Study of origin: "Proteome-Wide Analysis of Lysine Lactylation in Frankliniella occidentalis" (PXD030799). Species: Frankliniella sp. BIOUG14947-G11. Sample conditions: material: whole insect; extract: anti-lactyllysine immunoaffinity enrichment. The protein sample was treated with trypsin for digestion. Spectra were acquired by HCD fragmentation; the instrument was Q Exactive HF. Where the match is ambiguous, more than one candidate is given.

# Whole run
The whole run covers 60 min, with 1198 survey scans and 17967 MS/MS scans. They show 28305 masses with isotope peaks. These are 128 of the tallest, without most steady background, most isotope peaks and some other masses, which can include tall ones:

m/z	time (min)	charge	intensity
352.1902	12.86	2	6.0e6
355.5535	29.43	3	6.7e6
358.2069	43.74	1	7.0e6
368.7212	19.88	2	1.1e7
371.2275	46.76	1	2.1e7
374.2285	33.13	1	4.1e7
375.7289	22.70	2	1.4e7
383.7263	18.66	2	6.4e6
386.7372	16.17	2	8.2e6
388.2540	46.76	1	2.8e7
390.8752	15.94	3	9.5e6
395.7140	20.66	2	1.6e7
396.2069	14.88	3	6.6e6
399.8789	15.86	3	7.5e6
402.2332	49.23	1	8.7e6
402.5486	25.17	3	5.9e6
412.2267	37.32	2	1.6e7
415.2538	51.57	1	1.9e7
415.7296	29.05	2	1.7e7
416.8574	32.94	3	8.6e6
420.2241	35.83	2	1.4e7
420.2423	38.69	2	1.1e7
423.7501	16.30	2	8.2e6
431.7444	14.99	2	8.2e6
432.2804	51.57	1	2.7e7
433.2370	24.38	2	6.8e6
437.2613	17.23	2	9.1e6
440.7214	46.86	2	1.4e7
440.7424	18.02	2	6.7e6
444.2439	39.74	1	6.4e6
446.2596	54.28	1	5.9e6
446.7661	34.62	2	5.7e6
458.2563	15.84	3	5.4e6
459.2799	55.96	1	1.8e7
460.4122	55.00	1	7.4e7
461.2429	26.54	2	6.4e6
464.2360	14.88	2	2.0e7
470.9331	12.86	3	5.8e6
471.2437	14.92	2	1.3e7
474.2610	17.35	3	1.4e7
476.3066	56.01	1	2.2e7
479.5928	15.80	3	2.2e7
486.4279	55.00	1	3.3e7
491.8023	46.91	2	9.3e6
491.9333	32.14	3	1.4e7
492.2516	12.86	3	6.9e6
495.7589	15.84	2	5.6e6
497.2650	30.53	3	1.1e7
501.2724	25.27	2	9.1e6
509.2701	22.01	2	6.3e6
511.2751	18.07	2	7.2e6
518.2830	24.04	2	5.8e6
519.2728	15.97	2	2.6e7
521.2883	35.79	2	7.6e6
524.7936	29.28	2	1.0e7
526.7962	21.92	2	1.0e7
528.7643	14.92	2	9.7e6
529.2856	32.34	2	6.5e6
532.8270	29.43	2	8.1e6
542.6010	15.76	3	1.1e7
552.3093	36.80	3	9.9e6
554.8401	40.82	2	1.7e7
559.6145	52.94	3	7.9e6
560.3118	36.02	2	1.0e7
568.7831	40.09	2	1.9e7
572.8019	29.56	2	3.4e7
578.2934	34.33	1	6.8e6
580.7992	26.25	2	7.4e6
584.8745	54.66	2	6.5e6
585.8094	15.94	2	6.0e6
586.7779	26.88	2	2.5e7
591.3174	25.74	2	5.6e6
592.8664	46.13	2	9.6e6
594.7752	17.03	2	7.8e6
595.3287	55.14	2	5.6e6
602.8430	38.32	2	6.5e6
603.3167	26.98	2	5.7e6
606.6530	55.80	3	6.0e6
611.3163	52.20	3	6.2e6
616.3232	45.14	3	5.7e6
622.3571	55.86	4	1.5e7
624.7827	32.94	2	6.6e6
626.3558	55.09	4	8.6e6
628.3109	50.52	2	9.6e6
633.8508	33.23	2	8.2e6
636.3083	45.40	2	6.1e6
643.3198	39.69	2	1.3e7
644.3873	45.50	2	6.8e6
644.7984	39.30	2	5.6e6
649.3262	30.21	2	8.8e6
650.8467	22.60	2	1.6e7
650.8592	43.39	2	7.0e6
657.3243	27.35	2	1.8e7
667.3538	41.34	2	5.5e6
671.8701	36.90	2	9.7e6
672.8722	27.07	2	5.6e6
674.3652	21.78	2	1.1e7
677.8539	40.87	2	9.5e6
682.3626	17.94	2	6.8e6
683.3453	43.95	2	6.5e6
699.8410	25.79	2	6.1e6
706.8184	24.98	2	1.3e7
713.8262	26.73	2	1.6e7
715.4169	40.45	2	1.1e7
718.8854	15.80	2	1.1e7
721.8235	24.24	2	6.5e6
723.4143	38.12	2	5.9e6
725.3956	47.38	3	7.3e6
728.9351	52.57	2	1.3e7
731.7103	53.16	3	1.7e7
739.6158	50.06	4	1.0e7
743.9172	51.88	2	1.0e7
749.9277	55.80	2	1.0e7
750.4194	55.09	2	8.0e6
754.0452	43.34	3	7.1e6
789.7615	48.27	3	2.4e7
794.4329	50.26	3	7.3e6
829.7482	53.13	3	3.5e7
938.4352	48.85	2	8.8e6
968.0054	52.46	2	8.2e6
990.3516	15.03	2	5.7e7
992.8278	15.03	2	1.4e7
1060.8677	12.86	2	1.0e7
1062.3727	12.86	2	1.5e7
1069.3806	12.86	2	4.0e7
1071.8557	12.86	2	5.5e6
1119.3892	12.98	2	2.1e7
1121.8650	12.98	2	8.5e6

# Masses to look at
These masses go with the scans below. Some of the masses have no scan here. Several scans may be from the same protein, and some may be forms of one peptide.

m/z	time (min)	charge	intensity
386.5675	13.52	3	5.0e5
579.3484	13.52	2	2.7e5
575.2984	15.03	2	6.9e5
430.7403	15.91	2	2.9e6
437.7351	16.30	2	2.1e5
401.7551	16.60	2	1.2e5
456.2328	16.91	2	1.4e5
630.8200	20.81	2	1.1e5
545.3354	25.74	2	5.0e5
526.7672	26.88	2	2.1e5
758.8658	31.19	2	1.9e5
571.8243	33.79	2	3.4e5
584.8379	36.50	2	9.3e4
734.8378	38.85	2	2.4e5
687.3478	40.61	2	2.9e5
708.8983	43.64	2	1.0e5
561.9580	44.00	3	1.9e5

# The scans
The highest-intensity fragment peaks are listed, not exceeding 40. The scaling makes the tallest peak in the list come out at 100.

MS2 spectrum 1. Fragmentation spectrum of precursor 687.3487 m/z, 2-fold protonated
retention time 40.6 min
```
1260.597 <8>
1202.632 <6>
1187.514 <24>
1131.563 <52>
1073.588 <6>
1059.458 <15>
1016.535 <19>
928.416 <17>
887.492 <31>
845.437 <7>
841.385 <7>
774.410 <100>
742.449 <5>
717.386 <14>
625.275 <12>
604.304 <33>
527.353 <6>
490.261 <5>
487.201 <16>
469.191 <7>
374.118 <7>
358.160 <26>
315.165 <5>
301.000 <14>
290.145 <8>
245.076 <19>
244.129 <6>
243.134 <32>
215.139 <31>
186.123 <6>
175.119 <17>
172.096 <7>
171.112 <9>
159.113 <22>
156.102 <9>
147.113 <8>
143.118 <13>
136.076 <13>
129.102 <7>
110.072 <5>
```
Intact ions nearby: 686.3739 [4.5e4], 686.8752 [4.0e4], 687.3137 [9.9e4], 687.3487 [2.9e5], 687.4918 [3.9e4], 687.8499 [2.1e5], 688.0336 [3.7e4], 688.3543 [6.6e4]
Leading candidate: LEDELGINK(+72.02)DR - probable, 90%
Fragment ions: int(LG-CO) = 143.118 | int(LG) = 171.112 | y1 = 175.119 | a2 = 215.139 | b2 = 243.134 | int(ED) = 245.076 | y2 = 290.145 | int(NK(+72.02)) = 315.165 | b3 = 358.160 | int(EDE) = 374.118 | b4-H2O = 469.191 | b4 = 487.201 | y3 = 490.261 | y4 = 604.304 | y5 = 717.386 | y6 = 774.410 | y7 = 887.492 | y8 = 1016.535 | y9 = 1131.563 | y10 = 1260.597

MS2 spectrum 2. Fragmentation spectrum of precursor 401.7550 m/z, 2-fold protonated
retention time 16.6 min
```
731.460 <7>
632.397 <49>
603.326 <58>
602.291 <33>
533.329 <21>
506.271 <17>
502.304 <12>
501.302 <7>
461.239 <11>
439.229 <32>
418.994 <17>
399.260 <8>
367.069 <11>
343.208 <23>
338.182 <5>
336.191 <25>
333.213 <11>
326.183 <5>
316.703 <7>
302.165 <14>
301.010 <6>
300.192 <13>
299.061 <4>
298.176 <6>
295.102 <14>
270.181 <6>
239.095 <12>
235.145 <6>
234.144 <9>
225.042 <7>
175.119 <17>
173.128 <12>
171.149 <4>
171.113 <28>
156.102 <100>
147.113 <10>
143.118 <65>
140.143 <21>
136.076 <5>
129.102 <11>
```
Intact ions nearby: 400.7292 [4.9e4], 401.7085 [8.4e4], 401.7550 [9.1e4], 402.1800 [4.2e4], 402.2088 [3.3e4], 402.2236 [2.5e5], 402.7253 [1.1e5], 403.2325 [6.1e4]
Leading candidate: AVVK(+72.02)VSK - probable, 90%
Fragment ions: y1-H2O = 129.102 | a2 = 143.118 | y1 = 147.113 | b2 = 171.113 | y2 = 234.144 | b3 = 270.181 | y5²⁺ = 316.703 | y3 = 333.213 | int(VVK(+72.02)) = 399.260 | y4 = 533.329 | y5 = 632.397 | y6 = 731.460

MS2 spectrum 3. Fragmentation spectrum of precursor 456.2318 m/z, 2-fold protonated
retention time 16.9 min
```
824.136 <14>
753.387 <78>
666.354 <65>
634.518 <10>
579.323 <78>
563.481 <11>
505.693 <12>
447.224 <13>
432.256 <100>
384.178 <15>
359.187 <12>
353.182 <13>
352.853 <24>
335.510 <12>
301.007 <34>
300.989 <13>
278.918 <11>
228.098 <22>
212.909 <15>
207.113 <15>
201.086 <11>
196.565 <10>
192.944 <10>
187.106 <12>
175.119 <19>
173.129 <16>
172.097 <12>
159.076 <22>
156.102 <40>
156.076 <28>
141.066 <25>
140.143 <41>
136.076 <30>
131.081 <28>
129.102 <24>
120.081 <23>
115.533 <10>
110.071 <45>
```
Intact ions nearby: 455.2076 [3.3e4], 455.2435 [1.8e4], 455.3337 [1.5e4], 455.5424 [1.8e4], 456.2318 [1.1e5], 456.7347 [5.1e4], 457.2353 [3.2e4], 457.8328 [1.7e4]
Leading candidate: GTSSFGK(+72.02)R - probable, 90%
Fragment ions: imm(F) = 120.081 | a2 = 131.081 | b2-H2O = 141.066 | b2 = 159.076 | y1 = 175.119 | b3-H2O = 228.098 | y3 = 432.256 | precursor-H2O²⁺ = 447.224 | y4 = 579.323 | y5 = 666.354 | y6 = 753.387

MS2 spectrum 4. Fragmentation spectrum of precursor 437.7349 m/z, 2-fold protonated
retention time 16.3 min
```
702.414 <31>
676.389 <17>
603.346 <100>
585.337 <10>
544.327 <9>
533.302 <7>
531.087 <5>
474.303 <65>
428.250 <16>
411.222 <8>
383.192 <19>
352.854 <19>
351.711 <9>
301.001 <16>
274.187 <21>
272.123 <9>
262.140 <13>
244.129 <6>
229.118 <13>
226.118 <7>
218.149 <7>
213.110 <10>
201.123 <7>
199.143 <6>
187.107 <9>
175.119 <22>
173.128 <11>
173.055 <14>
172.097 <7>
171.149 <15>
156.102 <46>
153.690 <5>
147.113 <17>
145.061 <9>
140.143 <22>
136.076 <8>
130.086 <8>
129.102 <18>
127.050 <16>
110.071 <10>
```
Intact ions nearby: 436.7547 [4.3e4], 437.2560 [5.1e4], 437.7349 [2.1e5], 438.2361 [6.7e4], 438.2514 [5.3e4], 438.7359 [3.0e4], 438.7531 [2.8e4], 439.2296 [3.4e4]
Leading candidate: GDVEK(+72.02)VR - probable, 90%
Fragment ions: a2 = 145.061 | b2 = 173.055 | y1 = 175.119 | int(VE-CO) = 201.123 | int(VE) = 229.118 | a3 = 244.129 | b3 = 272.123 | y2 = 274.187 | y5²⁺ = 351.711 | y3 = 474.303 | y4-H2O = 585.337 | y4 = 603.346 | y5 = 702.414

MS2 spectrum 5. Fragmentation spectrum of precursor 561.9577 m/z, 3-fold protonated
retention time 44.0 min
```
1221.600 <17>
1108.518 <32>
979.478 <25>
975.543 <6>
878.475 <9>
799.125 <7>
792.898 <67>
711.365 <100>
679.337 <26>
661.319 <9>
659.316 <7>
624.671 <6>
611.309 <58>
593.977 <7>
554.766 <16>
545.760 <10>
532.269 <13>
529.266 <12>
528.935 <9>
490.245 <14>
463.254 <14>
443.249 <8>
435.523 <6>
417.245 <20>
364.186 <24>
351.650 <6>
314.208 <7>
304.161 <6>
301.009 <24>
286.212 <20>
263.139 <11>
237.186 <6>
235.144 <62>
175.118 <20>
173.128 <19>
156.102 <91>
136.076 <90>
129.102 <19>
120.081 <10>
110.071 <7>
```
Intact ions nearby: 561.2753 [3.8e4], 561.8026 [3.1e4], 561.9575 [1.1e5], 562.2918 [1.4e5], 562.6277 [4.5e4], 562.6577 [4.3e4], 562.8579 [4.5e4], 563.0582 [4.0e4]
Leading candidate: VYK(+72.02)LEGDKFDLER - probable, 90%
Fragment ions: imm(F) = 120.081 | imm(Y) = 136.076 | y1 = 175.118 | a2 = 235.144 | b2 = 263.139 | int(K(+72.02)L-CO) = 286.212 | y2 = 304.161 | int(K(+72.02)L) = 314.208 | int(YK(+72.02)) = 364.186 | y3 = 417.245 | int(K(+72.02)LE) = 443.249 | b3 = 463.254 | y8²⁺ = 490.245 | y12³⁺ = 528.935 | y12³⁺ isotope = 529.266 | y4 = 532.269 | y9-H2O²⁺ = 545.760 | y9²⁺ = 554.766 | y10²⁺ = 611.309 | y5 = 679.337 | y11²⁺ = 711.365 | y12²⁺ = 792.898 | y8 = 979.478 | y9 = 1108.518 | y10 = 1221.600

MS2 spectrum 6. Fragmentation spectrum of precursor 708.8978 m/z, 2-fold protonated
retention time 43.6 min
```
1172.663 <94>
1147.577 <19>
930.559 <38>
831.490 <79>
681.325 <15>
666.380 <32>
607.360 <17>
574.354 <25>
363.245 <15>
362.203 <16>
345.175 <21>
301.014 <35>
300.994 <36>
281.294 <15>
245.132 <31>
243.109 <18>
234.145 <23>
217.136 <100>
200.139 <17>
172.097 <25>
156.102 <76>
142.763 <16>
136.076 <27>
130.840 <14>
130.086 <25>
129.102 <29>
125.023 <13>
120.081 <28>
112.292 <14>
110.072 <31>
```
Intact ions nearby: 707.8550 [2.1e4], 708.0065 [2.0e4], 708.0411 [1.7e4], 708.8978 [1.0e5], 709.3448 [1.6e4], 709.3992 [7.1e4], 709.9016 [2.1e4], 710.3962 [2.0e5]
Leading candidate: MIGGQVGK(+72.02)VLQSK - probable, 90%
Fragment ions: y1-H2O = 129.102 | y1-NH3 = 130.086 | a2 = 217.136 | y2 = 234.145 | int(GGQ) = 243.109 | b2 = 245.132 | y3-NH3 = 345.175 | y3 = 362.203 | y5 = 574.354 | y7 = 831.490 | y8 = 930.559 | y11 = 1172.663

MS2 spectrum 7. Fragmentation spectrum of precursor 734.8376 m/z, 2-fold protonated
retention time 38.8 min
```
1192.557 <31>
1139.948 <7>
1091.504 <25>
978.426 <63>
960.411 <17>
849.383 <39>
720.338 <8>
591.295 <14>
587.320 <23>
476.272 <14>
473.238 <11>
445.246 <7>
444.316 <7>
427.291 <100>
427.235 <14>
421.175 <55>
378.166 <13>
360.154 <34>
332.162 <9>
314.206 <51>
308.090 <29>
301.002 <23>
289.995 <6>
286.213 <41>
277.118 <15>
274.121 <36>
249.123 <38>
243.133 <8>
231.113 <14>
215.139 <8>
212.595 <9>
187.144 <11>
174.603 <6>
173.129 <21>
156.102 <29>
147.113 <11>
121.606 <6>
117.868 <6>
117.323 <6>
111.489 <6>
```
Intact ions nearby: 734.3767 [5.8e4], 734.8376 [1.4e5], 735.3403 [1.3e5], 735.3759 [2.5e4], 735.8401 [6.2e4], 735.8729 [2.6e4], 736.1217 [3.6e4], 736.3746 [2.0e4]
Leading candidate: EFTLEEEDK(+72.02)EK - probable, 90%
Fragment ions: y1 = 147.113 | a2 = 249.123 | b2 = 277.118 | b3-H2O = 360.154 | b3 = 378.166 | b4-H2O = 473.238 | y3 = 476.272 | y4 = 591.295 | y5 = 720.338 | y6 = 849.383 | y7-H2O = 960.411 | y7 = 978.426 | y8 = 1091.504 | y9 = 1192.557

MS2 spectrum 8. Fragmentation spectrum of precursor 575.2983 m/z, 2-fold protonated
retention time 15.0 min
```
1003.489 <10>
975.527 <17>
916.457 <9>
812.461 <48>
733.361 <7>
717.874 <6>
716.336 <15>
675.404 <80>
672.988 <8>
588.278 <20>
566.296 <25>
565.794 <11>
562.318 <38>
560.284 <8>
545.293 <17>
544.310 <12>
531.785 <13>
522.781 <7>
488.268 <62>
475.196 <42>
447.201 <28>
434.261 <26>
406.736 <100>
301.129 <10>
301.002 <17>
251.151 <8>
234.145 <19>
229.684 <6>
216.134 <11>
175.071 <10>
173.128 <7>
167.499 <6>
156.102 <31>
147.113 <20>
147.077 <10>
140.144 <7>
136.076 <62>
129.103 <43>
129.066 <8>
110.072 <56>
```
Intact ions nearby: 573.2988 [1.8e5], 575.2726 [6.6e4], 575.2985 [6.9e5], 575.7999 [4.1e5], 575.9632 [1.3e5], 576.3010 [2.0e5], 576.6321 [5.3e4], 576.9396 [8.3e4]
Leading candidate: SSYHIQK(+72.02)SK - probable, 90%
Fragment ions: imm(H) = 110.072 | y1-H2O = 129.103 | imm(Y) = 136.076 | a2 = 147.077 | y1 = 147.113 | b2 = 175.071 | y2-H2O = 216.134 | y2 = 234.145 | int(HI) = 251.151 | int(YH) = 301.129 | y6²⁺ = 406.736 | y3 = 434.261 | a4 = 447.201 | b4 = 475.196 | y7²⁺ = 488.268 | y8-H2O²⁺ = 522.781 | y8²⁺ = 531.785 | y4-H2O = 544.310 | y4-NH3 = 545.293 | a5 = 560.284 | y4 = 562.318 | precursor-H2O²⁺ = 566.296 | b5 = 588.278 | y5 = 675.404 | b6 = 716.336 | y6 = 812.461 | b7 = 916.457 | y7 = 975.527 | b8 = 1003.489

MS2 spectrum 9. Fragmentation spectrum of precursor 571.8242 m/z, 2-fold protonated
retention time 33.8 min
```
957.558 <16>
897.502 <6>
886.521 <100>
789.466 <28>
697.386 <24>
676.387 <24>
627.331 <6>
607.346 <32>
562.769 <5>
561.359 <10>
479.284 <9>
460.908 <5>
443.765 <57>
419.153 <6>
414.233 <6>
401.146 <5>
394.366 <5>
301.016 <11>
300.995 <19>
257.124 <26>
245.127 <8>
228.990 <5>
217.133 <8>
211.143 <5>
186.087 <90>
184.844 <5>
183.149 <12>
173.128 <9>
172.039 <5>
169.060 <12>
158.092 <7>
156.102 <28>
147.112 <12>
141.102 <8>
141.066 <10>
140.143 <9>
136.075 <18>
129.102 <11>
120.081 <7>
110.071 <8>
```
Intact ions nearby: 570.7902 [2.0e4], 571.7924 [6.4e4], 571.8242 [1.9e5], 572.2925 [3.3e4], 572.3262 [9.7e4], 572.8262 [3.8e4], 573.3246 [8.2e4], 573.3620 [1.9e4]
Leading candidate: ANAPLDTK(+72.02)LK - probable, 85%
Fragment ions: y1-H2O = 129.102 | y1 = 147.112 | a2 = 158.092 | b2-NH3 = 169.060 | int(PL-CO) = 183.149 | b2 = 186.087 | int(PL) = 211.143 | b3 = 257.124 | y7²⁺ = 443.765 | y8²⁺ = 479.284 | y4 = 561.359 | int(PLDTK(+72.02)) = 627.331 | y5 = 676.387 | y6 = 789.466 | y7 = 886.521 | y8 = 957.558

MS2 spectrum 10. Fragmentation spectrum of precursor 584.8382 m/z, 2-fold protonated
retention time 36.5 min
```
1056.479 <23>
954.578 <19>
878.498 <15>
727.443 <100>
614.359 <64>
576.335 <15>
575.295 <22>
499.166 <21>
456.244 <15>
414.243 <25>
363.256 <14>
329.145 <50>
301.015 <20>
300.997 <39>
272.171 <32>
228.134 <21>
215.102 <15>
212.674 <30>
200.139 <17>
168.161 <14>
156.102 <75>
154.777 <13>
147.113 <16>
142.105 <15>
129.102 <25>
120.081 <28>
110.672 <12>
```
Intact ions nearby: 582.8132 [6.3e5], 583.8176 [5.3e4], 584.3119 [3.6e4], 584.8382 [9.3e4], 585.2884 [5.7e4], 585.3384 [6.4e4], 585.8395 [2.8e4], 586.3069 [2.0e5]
Leading candidate: VDNIIK(+72.02)AAPR - probable, 90%
Fragment ions: int(NI-CO) = 200.139 | b2 = 215.102 | int(NI) = 228.134 | y2 = 272.171 | b3 = 329.145 | y4 = 414.243 | int(DNII) = 456.244 | y5 = 614.359 | y6 = 727.443 | y8 = 954.578

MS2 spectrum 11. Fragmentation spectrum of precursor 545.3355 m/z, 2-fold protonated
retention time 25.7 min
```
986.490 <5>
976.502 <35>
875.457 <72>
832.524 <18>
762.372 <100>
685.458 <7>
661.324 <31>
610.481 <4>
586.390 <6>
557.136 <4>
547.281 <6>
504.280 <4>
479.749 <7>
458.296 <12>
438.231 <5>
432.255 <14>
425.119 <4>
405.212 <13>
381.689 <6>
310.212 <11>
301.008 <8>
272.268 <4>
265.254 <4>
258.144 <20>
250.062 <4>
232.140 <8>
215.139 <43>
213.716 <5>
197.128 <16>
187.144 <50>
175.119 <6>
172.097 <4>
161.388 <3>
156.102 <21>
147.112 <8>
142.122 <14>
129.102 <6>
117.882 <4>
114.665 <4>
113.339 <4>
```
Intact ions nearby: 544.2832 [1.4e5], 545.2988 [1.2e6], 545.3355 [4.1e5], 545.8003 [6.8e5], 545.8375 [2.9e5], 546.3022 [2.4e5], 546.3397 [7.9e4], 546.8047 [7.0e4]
Leading candidate: GK(+72.02)FVKPTLK - unlikely, 35%
Fragment ions: y1-H2O = 129.102 | y1 = 147.112 | b2 = 258.144 | b3 = 405.212 | y4 = 458.296 | b4 = 504.280 | y5 = 586.390 | y6 = 685.458 | y7 = 832.524

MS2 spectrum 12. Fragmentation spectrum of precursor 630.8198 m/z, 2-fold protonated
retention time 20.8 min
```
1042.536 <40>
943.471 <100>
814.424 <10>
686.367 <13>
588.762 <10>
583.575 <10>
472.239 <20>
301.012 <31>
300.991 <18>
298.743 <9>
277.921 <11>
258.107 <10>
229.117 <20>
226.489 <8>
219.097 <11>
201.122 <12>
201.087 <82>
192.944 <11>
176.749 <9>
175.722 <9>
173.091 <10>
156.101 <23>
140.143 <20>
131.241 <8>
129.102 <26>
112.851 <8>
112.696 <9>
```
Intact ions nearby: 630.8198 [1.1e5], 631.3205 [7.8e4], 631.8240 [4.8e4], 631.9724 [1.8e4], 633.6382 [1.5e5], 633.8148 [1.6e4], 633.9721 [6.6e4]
Leading candidate: KVK(+72.02)EEQEVEA - unlikely, 35%
Fragment ions: y2-H2O = 201.087 | int(EV-CO) = 201.122 | y2 = 219.097 | int(EV) = 229.117 | int(EQ) = 258.107 | b7²⁺ = 472.239 | b5 = 686.367 | b6 = 814.424 | b7 = 943.471 | b8 = 1042.536

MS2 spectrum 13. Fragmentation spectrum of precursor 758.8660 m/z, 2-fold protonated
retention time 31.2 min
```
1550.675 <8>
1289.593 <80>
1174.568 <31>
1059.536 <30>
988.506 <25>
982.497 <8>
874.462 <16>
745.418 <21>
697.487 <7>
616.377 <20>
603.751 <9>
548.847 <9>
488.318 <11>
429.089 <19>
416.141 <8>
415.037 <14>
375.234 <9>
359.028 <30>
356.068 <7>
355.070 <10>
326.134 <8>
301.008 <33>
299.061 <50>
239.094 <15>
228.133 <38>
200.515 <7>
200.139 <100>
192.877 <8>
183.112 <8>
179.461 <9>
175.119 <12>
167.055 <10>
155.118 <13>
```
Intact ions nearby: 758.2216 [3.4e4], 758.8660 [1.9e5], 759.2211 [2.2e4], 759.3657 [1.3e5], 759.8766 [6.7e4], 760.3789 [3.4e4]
Leading candidate: NIDDANEEQLK(+72.02)R - probable, 90%
Fragment ions: y1 = 175.119 | a2 = 200.139 | b2 = 228.133 | b3-NH3 = 326.134 | y2 = 375.234 | int(DDAN) = 416.141 | y3 = 488.318 | y4 = 616.377 | y5 = 745.418 | y6 = 874.462 | y7 = 988.506 | y8 = 1059.536 | y9 = 1174.568 | y10 = 1289.593

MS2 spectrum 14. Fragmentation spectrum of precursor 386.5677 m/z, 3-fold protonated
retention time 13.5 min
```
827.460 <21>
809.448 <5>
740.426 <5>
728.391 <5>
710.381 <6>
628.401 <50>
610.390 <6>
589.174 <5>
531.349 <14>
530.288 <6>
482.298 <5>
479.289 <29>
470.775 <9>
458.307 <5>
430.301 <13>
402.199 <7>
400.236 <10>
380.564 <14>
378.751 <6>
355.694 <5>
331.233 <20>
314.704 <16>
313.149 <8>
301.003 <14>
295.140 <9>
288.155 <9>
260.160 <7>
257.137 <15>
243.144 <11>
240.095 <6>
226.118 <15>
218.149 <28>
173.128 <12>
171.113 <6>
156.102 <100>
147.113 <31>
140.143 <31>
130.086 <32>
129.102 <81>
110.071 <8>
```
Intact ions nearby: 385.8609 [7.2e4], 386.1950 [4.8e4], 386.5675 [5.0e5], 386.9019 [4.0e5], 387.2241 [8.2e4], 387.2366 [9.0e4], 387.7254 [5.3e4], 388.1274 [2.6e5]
Leading candidate: K(+72.02)SNKPTVIAK - probable, 90%
Fragment ions: y1-H2O = 129.102 | y1-NH3 = 130.086 | y1 = 147.113 | a1 = 173.128 | y2 = 218.149 | int(NK) = 243.144 | b4-NH3²⁺ = 257.137 | a2 = 260.160 | b2 = 288.155 | y6²⁺ = 314.704 | y3 = 331.233 | b6-H2O²⁺ = 355.694 | y7²⁺ = 378.751 | precursor-H2O³⁺ = 380.564 | b3 = 402.199 | y4 = 430.301 | b8²⁺ = 470.775 | y9²⁺ = 479.289 | int(PTVIA) = 482.298 | b4 = 530.288 | y5 = 531.349 | y6-H2O = 610.390 | y6 = 628.401 | b6-H2O = 710.381 | b6 = 728.391 | b7-H2O = 809.448 | b7 = 827.460

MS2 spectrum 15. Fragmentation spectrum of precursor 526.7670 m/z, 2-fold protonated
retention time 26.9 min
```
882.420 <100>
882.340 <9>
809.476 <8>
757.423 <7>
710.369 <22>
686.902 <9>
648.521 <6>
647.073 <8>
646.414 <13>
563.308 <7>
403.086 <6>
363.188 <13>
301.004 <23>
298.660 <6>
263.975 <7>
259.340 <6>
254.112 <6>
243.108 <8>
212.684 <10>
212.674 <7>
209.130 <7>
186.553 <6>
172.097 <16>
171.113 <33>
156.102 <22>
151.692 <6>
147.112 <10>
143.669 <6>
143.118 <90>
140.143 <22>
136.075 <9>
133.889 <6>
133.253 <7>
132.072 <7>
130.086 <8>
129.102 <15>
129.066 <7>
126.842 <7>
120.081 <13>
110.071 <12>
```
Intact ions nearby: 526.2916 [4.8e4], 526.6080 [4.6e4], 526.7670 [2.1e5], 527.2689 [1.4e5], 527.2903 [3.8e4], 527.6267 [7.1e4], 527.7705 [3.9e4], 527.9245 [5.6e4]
Leading candidate: AVGDFK(+72.02)SEK - probable, 90%
Fragment ions: imm(F) = 120.081 | y1-H2O = 129.102 | y1-NH3 = 130.086 | a2 = 143.118 | y1 = 147.112 | b2 = 171.113 | y3 = 363.188 | y4 = 563.308 | y5 = 710.369 | y7 = 882.420

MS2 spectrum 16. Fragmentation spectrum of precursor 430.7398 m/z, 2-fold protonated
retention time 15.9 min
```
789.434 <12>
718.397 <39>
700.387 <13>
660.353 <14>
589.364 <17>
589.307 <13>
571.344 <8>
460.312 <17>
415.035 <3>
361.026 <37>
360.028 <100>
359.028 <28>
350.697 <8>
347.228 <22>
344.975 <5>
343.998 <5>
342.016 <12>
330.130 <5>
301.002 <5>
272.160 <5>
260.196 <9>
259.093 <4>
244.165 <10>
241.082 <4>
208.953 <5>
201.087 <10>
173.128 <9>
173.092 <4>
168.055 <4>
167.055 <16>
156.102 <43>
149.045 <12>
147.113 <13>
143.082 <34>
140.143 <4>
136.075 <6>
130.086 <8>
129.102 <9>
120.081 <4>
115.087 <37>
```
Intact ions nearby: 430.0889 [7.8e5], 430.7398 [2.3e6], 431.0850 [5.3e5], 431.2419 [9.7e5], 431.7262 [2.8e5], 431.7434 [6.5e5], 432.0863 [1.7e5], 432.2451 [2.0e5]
Leading candidate: AAEELK(+72.02)K - probable, 90%
Fragment ions: a2 = 115.087 | y1-H2O = 129.102 | y1-NH3 = 130.086 | b2 = 143.082 | y1 = 147.113 | int(AEE) = 330.130 | y2 = 347.228 | y5-H2O²⁺ = 350.697 | y3 = 460.312 | y4-H2O = 571.344 | y5-H2O = 700.387 | y5 = 718.397 | y6 = 789.434

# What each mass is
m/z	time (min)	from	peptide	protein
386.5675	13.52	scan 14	K(+72.02)SNKPTVIAK	Elongation factor 1-beta (A0A6J1T966)
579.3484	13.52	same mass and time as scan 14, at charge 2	K(+72.02)SNKPTVIAK	Elongation factor 1-beta (A0A6J1T966)
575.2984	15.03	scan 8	SSYHIQK(+72.02)SK	Ribosomal protein L37 (A0A6J1SXM3)
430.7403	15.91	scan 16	AAEELK(+72.02)K	Troponin I (A0A6J1SEU8)
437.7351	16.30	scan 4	GDVEK(+72.02)VR	Prostaglandin reductase 1 (A0A6J1SDH7)
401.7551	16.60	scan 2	AVVK(+72.02)VSK	Prostaglandin reductase 1 (A0A6J1SDH7)
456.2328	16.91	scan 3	GTSSFGK(+72.02)R	Ribosomal protein L37 (A0A6J1SXM3)
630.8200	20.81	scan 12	KVK(+72.02)EEQEVEA (only a guess)	Troponin I (A0A6J1SEU8), if the peptide is right
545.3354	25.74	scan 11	GK(+72.02)FVKPTLK (only a guess)	Troponin I (A0A6J1SEU8), if the peptide is right
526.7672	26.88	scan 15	AVGDFK(+72.02)SEK	Elongation factor 1-beta (A0A6J1T966)
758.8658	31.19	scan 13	NIDDANEEQLK(+72.02)R	a variant or close relative of Troponin I (A0A6J1SEU8)
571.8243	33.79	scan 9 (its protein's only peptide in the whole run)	ANAPLDTK(+72.02)LK	Uncharacterized protein LOC113214206 (A0A6J1TEJ7) (rests on one peptide)
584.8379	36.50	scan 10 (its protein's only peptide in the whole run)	VDNIIK(+72.02)AAPR	T-complex protein 1 subunit beta (A0A6J1RYR8) (rests on one peptide)
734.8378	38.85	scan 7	EFTLEEEDK(+72.02)EK	Troponin I (A0A6J1SEU8)
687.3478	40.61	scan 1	LEDELGINK(+72.02)DR	Tropomyosin-1 (A0A6J1SWT5)
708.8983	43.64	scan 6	MIGGQVGK(+72.02)VLQSK	Prostaglandin reductase 1 (A0A6J1SDH7)
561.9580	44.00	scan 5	VYK(+72.02)LEGDKFDLER	Troponin I (A0A6J1SEU8)

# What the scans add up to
- Scans 2, 4 and 6: 3 peptides of Prostaglandin reductase 1 (LOC113206982, A0A6J1SDH7, Frankliniella occidentalis). These scans cover residues 93-105, 139-145 and 362-368 of its 369 residues.
- Scans 3 and 8: 2 peptides of Ribosomal protein L37 (LOC113210357, A0A6J1SXM3, Frankliniella occidentalis). These scans cover residues 4-11 and 25-33 of its 92 residues.
- Scans 5, 7, 13 and 16: 4 peptides of Troponin I (LOC113207274, A0A6J1SEU8, Frankliniella occidentalis) or of its close relatives. Scans 11 and 12 may belong here too.
- Scans 14 and 15: 2 peptides of Elongation factor 1-beta (LOC113213378, A0A6J1T966, Frankliniella occidentalis). These scans cover residues 2-10 and 134-143 of its 229 residues.